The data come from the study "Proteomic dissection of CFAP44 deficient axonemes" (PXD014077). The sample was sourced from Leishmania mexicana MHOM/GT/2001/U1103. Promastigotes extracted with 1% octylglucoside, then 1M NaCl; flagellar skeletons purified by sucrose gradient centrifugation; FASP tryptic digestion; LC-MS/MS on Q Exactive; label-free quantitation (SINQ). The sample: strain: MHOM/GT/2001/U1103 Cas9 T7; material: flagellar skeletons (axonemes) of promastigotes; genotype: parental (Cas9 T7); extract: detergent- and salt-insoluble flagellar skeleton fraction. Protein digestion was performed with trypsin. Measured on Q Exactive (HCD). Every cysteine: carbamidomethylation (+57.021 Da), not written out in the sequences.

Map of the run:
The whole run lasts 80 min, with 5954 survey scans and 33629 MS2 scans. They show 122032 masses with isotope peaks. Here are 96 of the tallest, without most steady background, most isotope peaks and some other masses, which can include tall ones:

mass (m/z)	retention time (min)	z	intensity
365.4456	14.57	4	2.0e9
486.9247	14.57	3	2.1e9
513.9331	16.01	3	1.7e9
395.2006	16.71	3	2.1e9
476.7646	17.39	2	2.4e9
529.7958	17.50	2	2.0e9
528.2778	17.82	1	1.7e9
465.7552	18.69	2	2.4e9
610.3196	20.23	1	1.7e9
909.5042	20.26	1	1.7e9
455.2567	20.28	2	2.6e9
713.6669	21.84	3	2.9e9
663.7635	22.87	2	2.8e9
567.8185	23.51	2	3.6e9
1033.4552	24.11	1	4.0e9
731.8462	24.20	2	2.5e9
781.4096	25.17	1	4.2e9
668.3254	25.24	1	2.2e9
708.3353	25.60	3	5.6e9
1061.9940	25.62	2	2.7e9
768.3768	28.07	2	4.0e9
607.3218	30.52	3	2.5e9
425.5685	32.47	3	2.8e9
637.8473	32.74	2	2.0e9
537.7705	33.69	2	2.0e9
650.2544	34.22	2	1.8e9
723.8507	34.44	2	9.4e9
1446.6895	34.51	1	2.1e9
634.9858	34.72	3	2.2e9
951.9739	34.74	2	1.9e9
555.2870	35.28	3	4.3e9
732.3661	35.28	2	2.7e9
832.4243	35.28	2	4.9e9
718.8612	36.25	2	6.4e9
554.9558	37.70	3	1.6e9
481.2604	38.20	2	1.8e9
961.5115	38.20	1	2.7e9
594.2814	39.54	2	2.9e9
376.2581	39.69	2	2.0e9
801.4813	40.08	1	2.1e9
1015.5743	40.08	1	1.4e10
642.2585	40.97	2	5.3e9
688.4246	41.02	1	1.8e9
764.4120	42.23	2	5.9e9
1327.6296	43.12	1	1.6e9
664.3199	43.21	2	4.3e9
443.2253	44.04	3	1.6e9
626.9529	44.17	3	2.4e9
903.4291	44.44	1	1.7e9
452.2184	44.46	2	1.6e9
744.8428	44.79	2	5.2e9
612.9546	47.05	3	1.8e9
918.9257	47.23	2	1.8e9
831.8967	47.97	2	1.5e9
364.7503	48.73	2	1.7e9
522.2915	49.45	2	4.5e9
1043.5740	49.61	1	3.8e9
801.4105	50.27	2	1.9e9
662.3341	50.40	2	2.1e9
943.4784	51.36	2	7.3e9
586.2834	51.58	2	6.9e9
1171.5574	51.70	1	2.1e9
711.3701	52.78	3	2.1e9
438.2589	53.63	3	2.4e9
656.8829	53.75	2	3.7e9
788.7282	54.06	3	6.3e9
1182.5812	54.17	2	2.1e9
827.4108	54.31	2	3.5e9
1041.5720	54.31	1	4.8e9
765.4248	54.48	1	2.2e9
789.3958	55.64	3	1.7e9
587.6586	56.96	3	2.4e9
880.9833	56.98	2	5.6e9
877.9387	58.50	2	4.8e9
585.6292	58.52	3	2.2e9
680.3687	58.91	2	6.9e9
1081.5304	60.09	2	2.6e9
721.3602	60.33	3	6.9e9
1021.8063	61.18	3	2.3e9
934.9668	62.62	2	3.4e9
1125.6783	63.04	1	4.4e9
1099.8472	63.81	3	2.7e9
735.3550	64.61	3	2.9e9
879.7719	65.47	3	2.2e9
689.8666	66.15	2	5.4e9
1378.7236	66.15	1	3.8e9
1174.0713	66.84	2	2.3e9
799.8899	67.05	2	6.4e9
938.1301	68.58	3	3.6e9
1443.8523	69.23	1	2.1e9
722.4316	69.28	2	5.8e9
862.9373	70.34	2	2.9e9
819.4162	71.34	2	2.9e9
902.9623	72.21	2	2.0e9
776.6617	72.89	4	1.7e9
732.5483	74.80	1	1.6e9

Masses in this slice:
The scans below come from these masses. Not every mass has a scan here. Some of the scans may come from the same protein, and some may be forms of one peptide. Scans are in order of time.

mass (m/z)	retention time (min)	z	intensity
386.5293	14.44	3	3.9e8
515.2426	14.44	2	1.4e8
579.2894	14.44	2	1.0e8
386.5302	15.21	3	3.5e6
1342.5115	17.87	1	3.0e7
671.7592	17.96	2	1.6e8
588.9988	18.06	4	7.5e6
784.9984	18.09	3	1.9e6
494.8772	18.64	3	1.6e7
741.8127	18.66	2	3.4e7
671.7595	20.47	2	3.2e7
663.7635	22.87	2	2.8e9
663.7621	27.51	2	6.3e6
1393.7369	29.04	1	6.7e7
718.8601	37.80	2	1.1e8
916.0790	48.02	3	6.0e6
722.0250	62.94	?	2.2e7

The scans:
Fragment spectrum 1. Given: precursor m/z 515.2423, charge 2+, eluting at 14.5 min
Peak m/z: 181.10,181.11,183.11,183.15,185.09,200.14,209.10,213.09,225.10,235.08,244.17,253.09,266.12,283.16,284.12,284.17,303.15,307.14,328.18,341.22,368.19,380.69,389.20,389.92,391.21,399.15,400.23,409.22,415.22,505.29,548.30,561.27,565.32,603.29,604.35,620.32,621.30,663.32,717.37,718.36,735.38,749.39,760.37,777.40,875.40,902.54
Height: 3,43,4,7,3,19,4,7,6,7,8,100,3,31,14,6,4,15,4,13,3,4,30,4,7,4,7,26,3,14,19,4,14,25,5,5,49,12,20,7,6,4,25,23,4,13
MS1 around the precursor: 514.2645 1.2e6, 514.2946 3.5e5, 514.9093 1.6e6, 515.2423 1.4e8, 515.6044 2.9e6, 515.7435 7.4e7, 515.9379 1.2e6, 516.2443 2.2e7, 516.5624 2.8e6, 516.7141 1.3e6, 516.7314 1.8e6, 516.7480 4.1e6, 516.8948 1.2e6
Best match: not identified

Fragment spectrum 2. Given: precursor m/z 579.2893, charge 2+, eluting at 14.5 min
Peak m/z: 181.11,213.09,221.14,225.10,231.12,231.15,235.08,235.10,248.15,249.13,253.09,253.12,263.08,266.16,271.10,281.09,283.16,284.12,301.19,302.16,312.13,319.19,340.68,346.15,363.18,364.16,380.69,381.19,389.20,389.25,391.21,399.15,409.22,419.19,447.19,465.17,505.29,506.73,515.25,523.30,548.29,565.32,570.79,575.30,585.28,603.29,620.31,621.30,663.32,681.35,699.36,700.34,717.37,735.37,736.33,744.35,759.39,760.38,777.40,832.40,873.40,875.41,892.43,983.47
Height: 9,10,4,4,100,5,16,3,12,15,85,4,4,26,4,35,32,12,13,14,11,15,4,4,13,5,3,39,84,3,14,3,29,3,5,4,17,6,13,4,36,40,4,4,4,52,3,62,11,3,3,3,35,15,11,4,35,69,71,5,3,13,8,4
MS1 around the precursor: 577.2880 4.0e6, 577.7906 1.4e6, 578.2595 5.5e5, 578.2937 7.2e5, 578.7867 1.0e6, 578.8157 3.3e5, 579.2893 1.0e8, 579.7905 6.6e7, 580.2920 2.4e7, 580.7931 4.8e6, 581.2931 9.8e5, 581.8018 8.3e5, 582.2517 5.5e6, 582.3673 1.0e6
Best match: KHDPDAYRR [90%]
Protein: Microtubule-associated protein (LMXM_05_0380, E9AKE4)
Explained peaks: 213.09 DP internal, 225.10 HD-CO internal, 248.15 b2-H2O+, 249.13 b2-NH3+, 253.09 HD internal, 266.16 b2+, 283.16 y4++, 284.12 PDA internal, 340.68 y5++, 363.18 b3-H2O+, 364.16 b3-NH3+, 380.69 y6-NH3++, 381.19 b3+, 389.20 y6++, 391.21 AYR internal, 399.15 DPDA internal, 447.19 PDAY internal, 465.17 HDPD internal, 506.73 y8-NH3++, 515.25 y8++, 548.29 y4-NH3+, 565.32 y4+, 603.29 PDAYR internal, 663.32 y5-NH3+, 759.39 y6-H2O+, 760.38 y6-NH3+, 777.40 y6+, 875.41 y7-NH3+, 892.43 y7+, 983.47 b8+

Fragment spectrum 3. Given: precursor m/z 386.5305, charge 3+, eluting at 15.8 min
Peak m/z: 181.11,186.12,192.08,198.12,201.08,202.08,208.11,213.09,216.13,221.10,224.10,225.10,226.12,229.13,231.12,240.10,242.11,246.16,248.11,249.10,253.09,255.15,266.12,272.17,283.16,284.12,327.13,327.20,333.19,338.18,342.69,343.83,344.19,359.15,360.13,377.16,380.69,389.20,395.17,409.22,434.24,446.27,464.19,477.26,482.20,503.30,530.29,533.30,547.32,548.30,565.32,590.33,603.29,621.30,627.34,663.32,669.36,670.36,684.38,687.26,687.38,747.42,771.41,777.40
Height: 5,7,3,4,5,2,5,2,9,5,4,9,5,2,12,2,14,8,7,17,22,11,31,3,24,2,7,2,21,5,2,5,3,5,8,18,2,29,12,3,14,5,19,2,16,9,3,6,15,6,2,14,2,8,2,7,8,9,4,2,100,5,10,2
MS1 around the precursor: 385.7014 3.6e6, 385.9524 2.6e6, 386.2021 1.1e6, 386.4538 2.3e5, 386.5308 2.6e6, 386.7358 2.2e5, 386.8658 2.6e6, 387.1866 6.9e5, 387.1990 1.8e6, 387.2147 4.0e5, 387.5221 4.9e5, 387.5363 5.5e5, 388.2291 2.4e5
The same neutral mass as scan 2, at another charge. Recurring here: that scan's y4+, y4++, y6+ and y6++.
Best match: KHDPDAYRR [85%]; anything else [15%]
Protein: Microtubule-associated protein (LMXM_05_0380, E9AKE4)
Explained peaks: 283.16 y4++, 343.83 y8+++, 380.69 y6-NH3++, 389.20 y6++, 477.26 y3-NH3+, 548.30 y4-NH3+, 565.32 y4+, 663.32 y5-NH3+, 777.40 y6+
Probably mixed in: HQESVGSKPGSLSAR (4+, m/z 385.70): 246.16 y2+, 266.12 b2+, 333.19 y3+, 395.17 b3+, 446.27 y4+, 482.20 b4+, 533.30 y5+, 590.33 y6+, 687.38 y7+

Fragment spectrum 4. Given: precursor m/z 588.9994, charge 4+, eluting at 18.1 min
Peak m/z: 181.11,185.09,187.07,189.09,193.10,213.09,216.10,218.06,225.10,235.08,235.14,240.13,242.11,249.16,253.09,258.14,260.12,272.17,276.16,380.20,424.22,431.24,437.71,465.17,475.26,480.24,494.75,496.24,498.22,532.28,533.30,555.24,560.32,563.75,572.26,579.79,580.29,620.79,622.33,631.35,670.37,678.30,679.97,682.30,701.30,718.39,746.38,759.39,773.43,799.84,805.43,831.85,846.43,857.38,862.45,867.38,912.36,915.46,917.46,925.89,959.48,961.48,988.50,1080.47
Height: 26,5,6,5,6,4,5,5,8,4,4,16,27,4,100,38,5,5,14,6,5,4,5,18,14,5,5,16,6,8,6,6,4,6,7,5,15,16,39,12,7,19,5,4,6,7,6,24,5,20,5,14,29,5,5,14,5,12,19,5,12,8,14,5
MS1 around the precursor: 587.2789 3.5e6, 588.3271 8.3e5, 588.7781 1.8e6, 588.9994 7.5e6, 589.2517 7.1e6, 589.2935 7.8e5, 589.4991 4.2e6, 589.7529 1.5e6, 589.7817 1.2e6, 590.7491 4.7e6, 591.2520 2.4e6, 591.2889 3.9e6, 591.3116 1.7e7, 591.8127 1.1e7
Best match: HDPDAYRRDM[+15.9949]PADDGEGYEK [90%]
Protein: Microtubule-associated protein (LMXM_05_0380, E9AKE4)
Explained peaks: 225.10 a2+, 235.08 b2-H2O+, 253.09 b2+, 258.14 y2-H2O+, 276.16 y2+, 465.17 b4+, 496.24 y4+, 555.24 b9-NH3++, 563.75 b9++, 682.30 y6+, 759.39 PDAYRR internal, 912.36 y8+

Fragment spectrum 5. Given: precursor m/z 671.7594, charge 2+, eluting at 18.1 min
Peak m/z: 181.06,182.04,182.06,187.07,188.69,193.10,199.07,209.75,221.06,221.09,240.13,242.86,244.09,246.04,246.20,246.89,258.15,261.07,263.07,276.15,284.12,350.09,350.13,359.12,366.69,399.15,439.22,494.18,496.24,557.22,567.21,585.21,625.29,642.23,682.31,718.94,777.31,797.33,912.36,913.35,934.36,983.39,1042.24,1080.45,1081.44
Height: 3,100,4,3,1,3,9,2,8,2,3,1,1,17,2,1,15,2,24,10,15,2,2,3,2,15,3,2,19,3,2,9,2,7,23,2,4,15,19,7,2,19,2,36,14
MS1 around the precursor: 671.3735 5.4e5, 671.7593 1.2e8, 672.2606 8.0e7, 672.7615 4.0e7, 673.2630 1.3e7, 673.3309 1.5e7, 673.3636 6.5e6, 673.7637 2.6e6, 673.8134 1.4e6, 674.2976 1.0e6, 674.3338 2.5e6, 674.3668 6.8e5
Against scan 4, this peptide measures about 1010.46 Da lighter. Shared peaks include scan 4's y2+, y4+, y6+ and y8+.
Best match: DM[+15.9949]PADDGEGYEK [99%]
Protein: Microtubule-associated protein (LMXM_05_0380, E9AKE4)
Explained peaks: 187.07 AD internal, 193.10 GY-CO internal, 199.07 b2-CH4SO+, 221.09 GY internal, 244.09 GEG internal, 258.15 y2-H2O+, 263.07 b2+, 276.15 y2+, 284.12 PAD internal, 350.13 EGY internal, 359.12 ADDG internal, 399.15 PADD internal, 439.22 y3+, 496.24 y4+, 585.21 PADDGE internal, 625.29 y5+, 682.31 y6+, 797.33 y7+, 912.36 y8+, 983.39 y9+, 1080.45 y10+

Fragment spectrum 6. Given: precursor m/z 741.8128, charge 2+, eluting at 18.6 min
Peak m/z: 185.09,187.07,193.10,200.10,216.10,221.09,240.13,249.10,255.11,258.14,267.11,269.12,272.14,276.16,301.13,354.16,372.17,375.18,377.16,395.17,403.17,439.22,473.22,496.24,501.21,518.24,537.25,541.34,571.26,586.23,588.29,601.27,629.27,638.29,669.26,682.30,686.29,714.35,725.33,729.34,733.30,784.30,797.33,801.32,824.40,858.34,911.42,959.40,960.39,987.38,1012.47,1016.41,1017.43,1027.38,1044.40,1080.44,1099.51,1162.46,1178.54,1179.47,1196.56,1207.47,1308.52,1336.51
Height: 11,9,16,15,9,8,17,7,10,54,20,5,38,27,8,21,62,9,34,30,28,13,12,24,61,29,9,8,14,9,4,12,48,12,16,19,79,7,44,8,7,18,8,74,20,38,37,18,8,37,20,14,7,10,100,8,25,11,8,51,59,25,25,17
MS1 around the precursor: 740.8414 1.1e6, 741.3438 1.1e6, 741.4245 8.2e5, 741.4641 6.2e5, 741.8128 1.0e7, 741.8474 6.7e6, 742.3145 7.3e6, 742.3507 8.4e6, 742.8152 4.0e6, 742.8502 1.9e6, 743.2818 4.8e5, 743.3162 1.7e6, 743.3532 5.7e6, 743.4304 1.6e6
Against scan 5, this peptide measures about 140.11 Da heavier. Recurring here: scan 5's y2+, y3+, y4+, y6+, y7+ and y10+. Moved by the same mass: that scan's b2+ to 403.17 (b3+ here).
Best match: RDMPADDGEGYEK [99%]
Protein: Microtubule-associated protein (LMXM_05_0380, E9AKE4)
Explained peaks: 187.07 AD internal, 193.10 GY-CO internal, 221.09 GY internal, 255.11 b2-NH3+, 258.14 y2-H2O+, 272.14 b2+, 276.16 y2+, 375.18 a3+, 403.17 b3+, 439.22 y3+, 496.24 y4+, 571.26 b5+, 669.26 b6-NH3+, 682.30 y6+, 686.29 b6+, 733.30 precursor-NH3++, 784.30 b7-NH3+, 797.33 y7+, 801.32 b7+, 858.34 b8+, 987.38 b9+, 1016.41 a10+, 1027.38 b10-NH3+, 1044.40 b10+, 1080.44 y10+, 1179.47 a11+, 1207.47 b11+, 1308.52 a12+, 1336.51 b12+
Probably mixed in: AGASPSTSVSTTTCR (2+, m/z 741.85): 200.10 b3+, 537.25 y4+, 638.29 y5+, 725.33 y6+, 824.40 y7+, 911.42 y8+, 1012.47 y9+, 1099.51 y10+, 1196.56 y11+

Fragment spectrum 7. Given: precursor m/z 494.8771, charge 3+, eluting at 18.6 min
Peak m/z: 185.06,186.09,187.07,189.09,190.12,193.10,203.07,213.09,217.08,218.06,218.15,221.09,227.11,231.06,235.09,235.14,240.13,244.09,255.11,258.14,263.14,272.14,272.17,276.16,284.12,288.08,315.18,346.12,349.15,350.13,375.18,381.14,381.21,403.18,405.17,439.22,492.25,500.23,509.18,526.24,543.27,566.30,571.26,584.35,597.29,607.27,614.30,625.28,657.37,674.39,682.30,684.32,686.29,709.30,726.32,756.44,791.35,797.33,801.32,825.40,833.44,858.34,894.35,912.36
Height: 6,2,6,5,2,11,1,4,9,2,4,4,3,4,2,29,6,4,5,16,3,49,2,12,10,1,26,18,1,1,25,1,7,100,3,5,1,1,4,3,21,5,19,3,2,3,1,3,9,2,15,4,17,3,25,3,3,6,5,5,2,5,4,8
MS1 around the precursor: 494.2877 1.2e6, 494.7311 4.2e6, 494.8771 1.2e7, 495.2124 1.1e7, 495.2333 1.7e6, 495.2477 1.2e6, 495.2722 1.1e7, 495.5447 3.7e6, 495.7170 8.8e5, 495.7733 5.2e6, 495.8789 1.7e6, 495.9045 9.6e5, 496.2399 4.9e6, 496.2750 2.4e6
Same neutral mass as scan 6, in a different charge state and at about the same time. The peaks in common include that scan's b5+, b6+, b7+, b8+, y2+, y3+, y6+ and y7+.
Best match: RDMPADDGEGYEK [99%]
Protein: Microtubule-associated protein (LMXM_05_0380, E9AKE4)
Explained peaks: 187.07 AD internal, 193.10 GY-CO internal, 203.07 DD-CO internal, 221.09 GY internal, 231.06 DD internal, 244.09 GEG internal, 255.11 b2-NH3+, 258.14 y2-H2O+, 272.14 b2+, 276.16 y2+, 284.12 PAD internal, 288.08 DDG internal, 350.13 EGY internal, 375.18 a3+, 403.18 b3+, 439.22 y3+, 500.23 b4+, 543.27 a5+, 571.26 b5+, 607.27 y5-H2O+, 625.28 y5+, 682.30 y6+, 686.29 b6+, 797.33 y7+, 801.32 b7+, 858.34 b8+, 894.35 y8-H2O+, 912.36 y8+

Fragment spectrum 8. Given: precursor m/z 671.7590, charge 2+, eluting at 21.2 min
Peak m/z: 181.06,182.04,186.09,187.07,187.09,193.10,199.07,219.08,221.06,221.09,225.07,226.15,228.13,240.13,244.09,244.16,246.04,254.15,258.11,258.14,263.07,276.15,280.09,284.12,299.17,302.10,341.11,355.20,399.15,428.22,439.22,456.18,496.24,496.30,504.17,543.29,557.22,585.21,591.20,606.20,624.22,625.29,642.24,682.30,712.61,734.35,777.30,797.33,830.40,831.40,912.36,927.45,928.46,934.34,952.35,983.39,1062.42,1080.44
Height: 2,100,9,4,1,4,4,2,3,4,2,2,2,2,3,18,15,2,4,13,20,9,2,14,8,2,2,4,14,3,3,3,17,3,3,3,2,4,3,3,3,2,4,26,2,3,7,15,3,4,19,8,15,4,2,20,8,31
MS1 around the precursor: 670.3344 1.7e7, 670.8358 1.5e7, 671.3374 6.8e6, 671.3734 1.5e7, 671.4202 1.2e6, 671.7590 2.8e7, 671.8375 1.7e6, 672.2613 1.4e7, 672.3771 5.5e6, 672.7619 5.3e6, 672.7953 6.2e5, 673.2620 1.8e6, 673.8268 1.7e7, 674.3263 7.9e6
Same precursor as scan 5, but 3 min later. The peaks in common include scan 5's y3+, y4+, y5+, y6+, y7+, y8+, y9+ and y10+.
Best match: DM[+15.9949]PADDGEGYEK [99%]
Protein: Microtubule-associated protein (LMXM_05_0380, E9AKE4)
Explained peaks: 199.07 b2-CH4SO+, 244.09 GEG internal, 258.14 y2-H2O+, 263.07 b2+, 276.15 y2+, 284.12 PAD internal, 302.10 ADD internal, 399.15 PADD internal, 439.22 y3+, 496.24 y4+, 585.21 PADDGE internal, 625.29 y5+, 682.30 y6+, 797.33 y7+, 912.36 y8+, 983.39 y9+, 1080.44 y10+

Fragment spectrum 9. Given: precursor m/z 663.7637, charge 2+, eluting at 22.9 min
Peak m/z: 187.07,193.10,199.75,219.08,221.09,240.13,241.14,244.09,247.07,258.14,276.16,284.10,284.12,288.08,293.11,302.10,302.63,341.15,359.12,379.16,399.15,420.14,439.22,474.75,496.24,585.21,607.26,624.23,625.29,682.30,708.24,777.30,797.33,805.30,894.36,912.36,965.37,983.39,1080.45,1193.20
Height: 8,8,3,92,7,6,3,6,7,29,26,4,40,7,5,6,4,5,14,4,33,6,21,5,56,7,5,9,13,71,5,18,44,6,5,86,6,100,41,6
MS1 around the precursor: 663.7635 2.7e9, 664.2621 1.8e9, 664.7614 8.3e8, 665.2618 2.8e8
Compared with scan 8, the neutral mass is about 15.99 Da lighter. Recurring here: that scan's y3+, y4+, y5+, y6+, y7+, y8+, y9+ and y10+. Moved by the same mass: scan 8's b2+ to 247.07.
Best match: DMPADDGEGYEK [99%]
Protein: Microtubule-associated protein (LMXM_05_0380, E9AKE4)
Explained peaks: 187.07 AD internal, 193.10 GY-CO internal, 219.08 a2+, 221.09 GY internal, 244.09 GEG internal, 247.07 b2+, 258.14 y2-H2O+, 276.16 y2+, 284.12 PAD internal, 288.08 DDG internal, 293.11 YE internal, 302.10 ADD internal, 359.12 ADDG internal, 399.15 PADD internal, 439.22 y3+, 496.24 y4+, 585.21 PADDGE internal, 607.26 y5-H2O+, 625.29 y5+, 682.30 y6+, 797.33 y7+, 894.36 y8-H2O+, 912.36 y8+, 983.39 y9+, 1080.45 y10+

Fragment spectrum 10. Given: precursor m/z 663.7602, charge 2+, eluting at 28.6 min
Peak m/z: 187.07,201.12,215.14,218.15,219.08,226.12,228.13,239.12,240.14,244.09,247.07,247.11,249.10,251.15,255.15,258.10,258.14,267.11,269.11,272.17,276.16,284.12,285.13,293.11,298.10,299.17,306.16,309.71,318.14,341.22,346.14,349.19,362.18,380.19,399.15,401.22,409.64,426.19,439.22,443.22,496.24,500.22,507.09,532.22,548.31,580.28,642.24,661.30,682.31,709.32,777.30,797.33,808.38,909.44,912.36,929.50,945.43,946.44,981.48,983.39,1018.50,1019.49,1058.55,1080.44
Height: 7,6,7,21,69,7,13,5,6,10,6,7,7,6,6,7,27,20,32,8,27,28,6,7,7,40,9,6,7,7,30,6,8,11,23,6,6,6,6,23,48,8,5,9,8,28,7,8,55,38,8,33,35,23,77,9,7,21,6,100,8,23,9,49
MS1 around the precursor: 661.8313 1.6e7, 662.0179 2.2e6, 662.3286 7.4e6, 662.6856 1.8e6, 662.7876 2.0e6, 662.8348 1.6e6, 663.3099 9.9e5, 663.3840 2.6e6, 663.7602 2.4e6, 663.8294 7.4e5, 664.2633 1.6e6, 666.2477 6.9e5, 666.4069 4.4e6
Same precursor as scan 9, but 6 min later. The peaks in common include that scan's y2+, y3+, y4+, y6+, y7+, y8+, y9+ and y10+.
Best match: DMPADDGEGYEK [99%]
Protein: Microtubule-associated protein (LMXM_05_0380, E9AKE4)
Explained peaks: 187.07 AD internal, 219.08 a2+, 244.09 GEG internal, 247.07 b2+, 258.14 y2-H2O+, 276.16 y2+, 284.12 PAD internal, 293.11 YE internal, 399.15 PADD internal, 439.22 y3+, 496.24 y4+, 532.22 y10-NH3++, 682.31 y6+, 797.33 y7+, 912.36 y8+, 983.39 y9+, 1080.44 y10+

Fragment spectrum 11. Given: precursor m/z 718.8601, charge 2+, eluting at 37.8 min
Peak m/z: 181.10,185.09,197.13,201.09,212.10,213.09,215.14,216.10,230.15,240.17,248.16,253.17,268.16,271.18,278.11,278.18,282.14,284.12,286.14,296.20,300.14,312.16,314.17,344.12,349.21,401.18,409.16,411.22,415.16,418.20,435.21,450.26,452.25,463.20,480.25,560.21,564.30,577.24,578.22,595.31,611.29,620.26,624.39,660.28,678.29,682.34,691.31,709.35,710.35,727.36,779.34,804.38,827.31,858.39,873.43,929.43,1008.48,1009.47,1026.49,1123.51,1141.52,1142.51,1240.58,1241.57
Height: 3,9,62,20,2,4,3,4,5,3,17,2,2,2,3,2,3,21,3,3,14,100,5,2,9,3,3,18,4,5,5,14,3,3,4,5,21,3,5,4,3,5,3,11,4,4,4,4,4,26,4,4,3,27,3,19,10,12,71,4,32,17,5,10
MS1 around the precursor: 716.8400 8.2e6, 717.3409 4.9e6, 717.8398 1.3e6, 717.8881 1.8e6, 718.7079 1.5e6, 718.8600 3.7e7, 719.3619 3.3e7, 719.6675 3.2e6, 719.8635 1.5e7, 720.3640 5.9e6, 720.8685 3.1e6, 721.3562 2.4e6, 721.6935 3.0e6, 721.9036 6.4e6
Best match: VPVDPAMYNTTTK [99%]
Protein: Microtubule-associated protein (LMXM_05_0380, E9AKE4)
Explained peaks: 185.09 DP-CO internal, 197.13 b2+, 213.09 DP internal, 216.10 NT internal, 230.15 y2-H2O+, 248.16 y2+, 278.11 YN internal, 278.18 b3-H2O+, 284.12 DPA internal, 296.20 b3+, 300.14 PAM internal, 312.16 PVD internal, 349.21 y3+, 409.16 MYN internal, 411.22 b4+, 415.16 DPAM internal, 450.26 y4+, 463.20 PAMY internal, 480.25 PVDPA internal, 564.30 y5+, 577.24 PAMYN internal, 611.29 PVDPAM internal, 678.29 PAMYNT internal, 709.35 y6-H2O+, 710.35 b7+, 727.36 y6+, 873.43 b8+, 929.43 y8+, 1008.48 y9-H2O+, 1009.47 y9-NH3+, 1026.49 y9+, 1123.51 y10-H2O+, 1141.52 y10+, 1240.58 y11+

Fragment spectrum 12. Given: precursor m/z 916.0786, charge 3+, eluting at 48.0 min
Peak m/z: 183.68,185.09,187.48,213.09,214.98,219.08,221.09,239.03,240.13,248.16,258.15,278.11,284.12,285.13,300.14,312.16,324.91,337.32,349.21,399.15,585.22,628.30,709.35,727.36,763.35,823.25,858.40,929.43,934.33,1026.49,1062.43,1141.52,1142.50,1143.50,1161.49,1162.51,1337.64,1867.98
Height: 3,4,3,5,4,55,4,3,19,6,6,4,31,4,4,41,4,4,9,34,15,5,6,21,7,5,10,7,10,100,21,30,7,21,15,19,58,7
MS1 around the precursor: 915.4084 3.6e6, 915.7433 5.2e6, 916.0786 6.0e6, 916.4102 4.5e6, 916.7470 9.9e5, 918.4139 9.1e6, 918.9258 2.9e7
Best match: DMPADDGEGYEKVPVDPAMYNTTTK picked at isotope +2 [90%]
Protein: Microtubule-associated protein (LMXM_05_0380, E9AKE4)
Explained peaks: 185.09 DP-CO internal, 213.09 DP internal, 219.08 a2+, 221.09 GY internal, 240.13 EK-H2O internal, 248.16 y2+, 258.15 EK internal, 278.11 YN internal, 284.12 PAD internal, 300.14 MPA internal, 312.16 PVD internal, 349.21 y3+, 399.15 PADD internal, 585.22 PADDGE internal, 709.35 y6-H2O+, 727.36 y6+, 858.40 y7+, 929.43 y8+, 1026.49 y9+, 1141.52 y10+, 1337.64 y12+

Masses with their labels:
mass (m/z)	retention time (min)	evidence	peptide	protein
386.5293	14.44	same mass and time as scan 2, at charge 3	KHDPDAYRR	Microtubule-associated protein (E9AKE4)
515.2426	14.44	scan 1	not assigned	-
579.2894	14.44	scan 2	KHDPDAYRR	Microtubule-associated protein (E9AKE4)
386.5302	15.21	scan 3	KHDPDAYRR	Microtubule-associated protein (E9AKE4)
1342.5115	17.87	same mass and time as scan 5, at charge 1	DM[+15.9949]PADDGEGYEK	Microtubule-associated protein (E9AKE4)
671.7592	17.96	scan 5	DM[+15.9949]PADDGEGYEK	Microtubule-associated protein (E9AKE4)
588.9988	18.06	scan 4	HDPDAYRRDM[+15.9949]PADDGEGYEK	Microtubule-associated protein (E9AKE4)
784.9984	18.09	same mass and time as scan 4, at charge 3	HDPDAYRRDM[+15.9949]PADDGEGYEK	Microtubule-associated protein (E9AKE4)
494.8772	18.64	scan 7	RDMPADDGEGYEK	Microtubule-associated protein (E9AKE4)
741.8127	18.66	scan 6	RDMPADDGEGYEK	Microtubule-associated protein (E9AKE4)
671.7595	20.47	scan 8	DM[+15.9949]PADDGEGYEK	Microtubule-associated protein (E9AKE4)
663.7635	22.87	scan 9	DMPADDGEGYEK	Microtubule-associated protein (E9AKE4)
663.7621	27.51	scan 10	DMPADDGEGYEK	Microtubule-associated protein (E9AKE4)
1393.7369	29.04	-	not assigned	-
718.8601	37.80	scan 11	VPVDPAMYNTTTK	Microtubule-associated protein (E9AKE4)
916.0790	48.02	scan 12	DMPADDGEGYEKVPVDPAMYNTTTK picked at isotope +2	Microtubule-associated protein (E9AKE4)
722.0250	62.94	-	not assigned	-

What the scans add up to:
- Scans 2, 3, 4, 5, 6, 7, 8, 9, 10, 11 and 12: 6 peptides of Microtubule-associated protein (LMXM_05_0380, E9AKE4). These scans cover residues 66-99 of its 784 residues.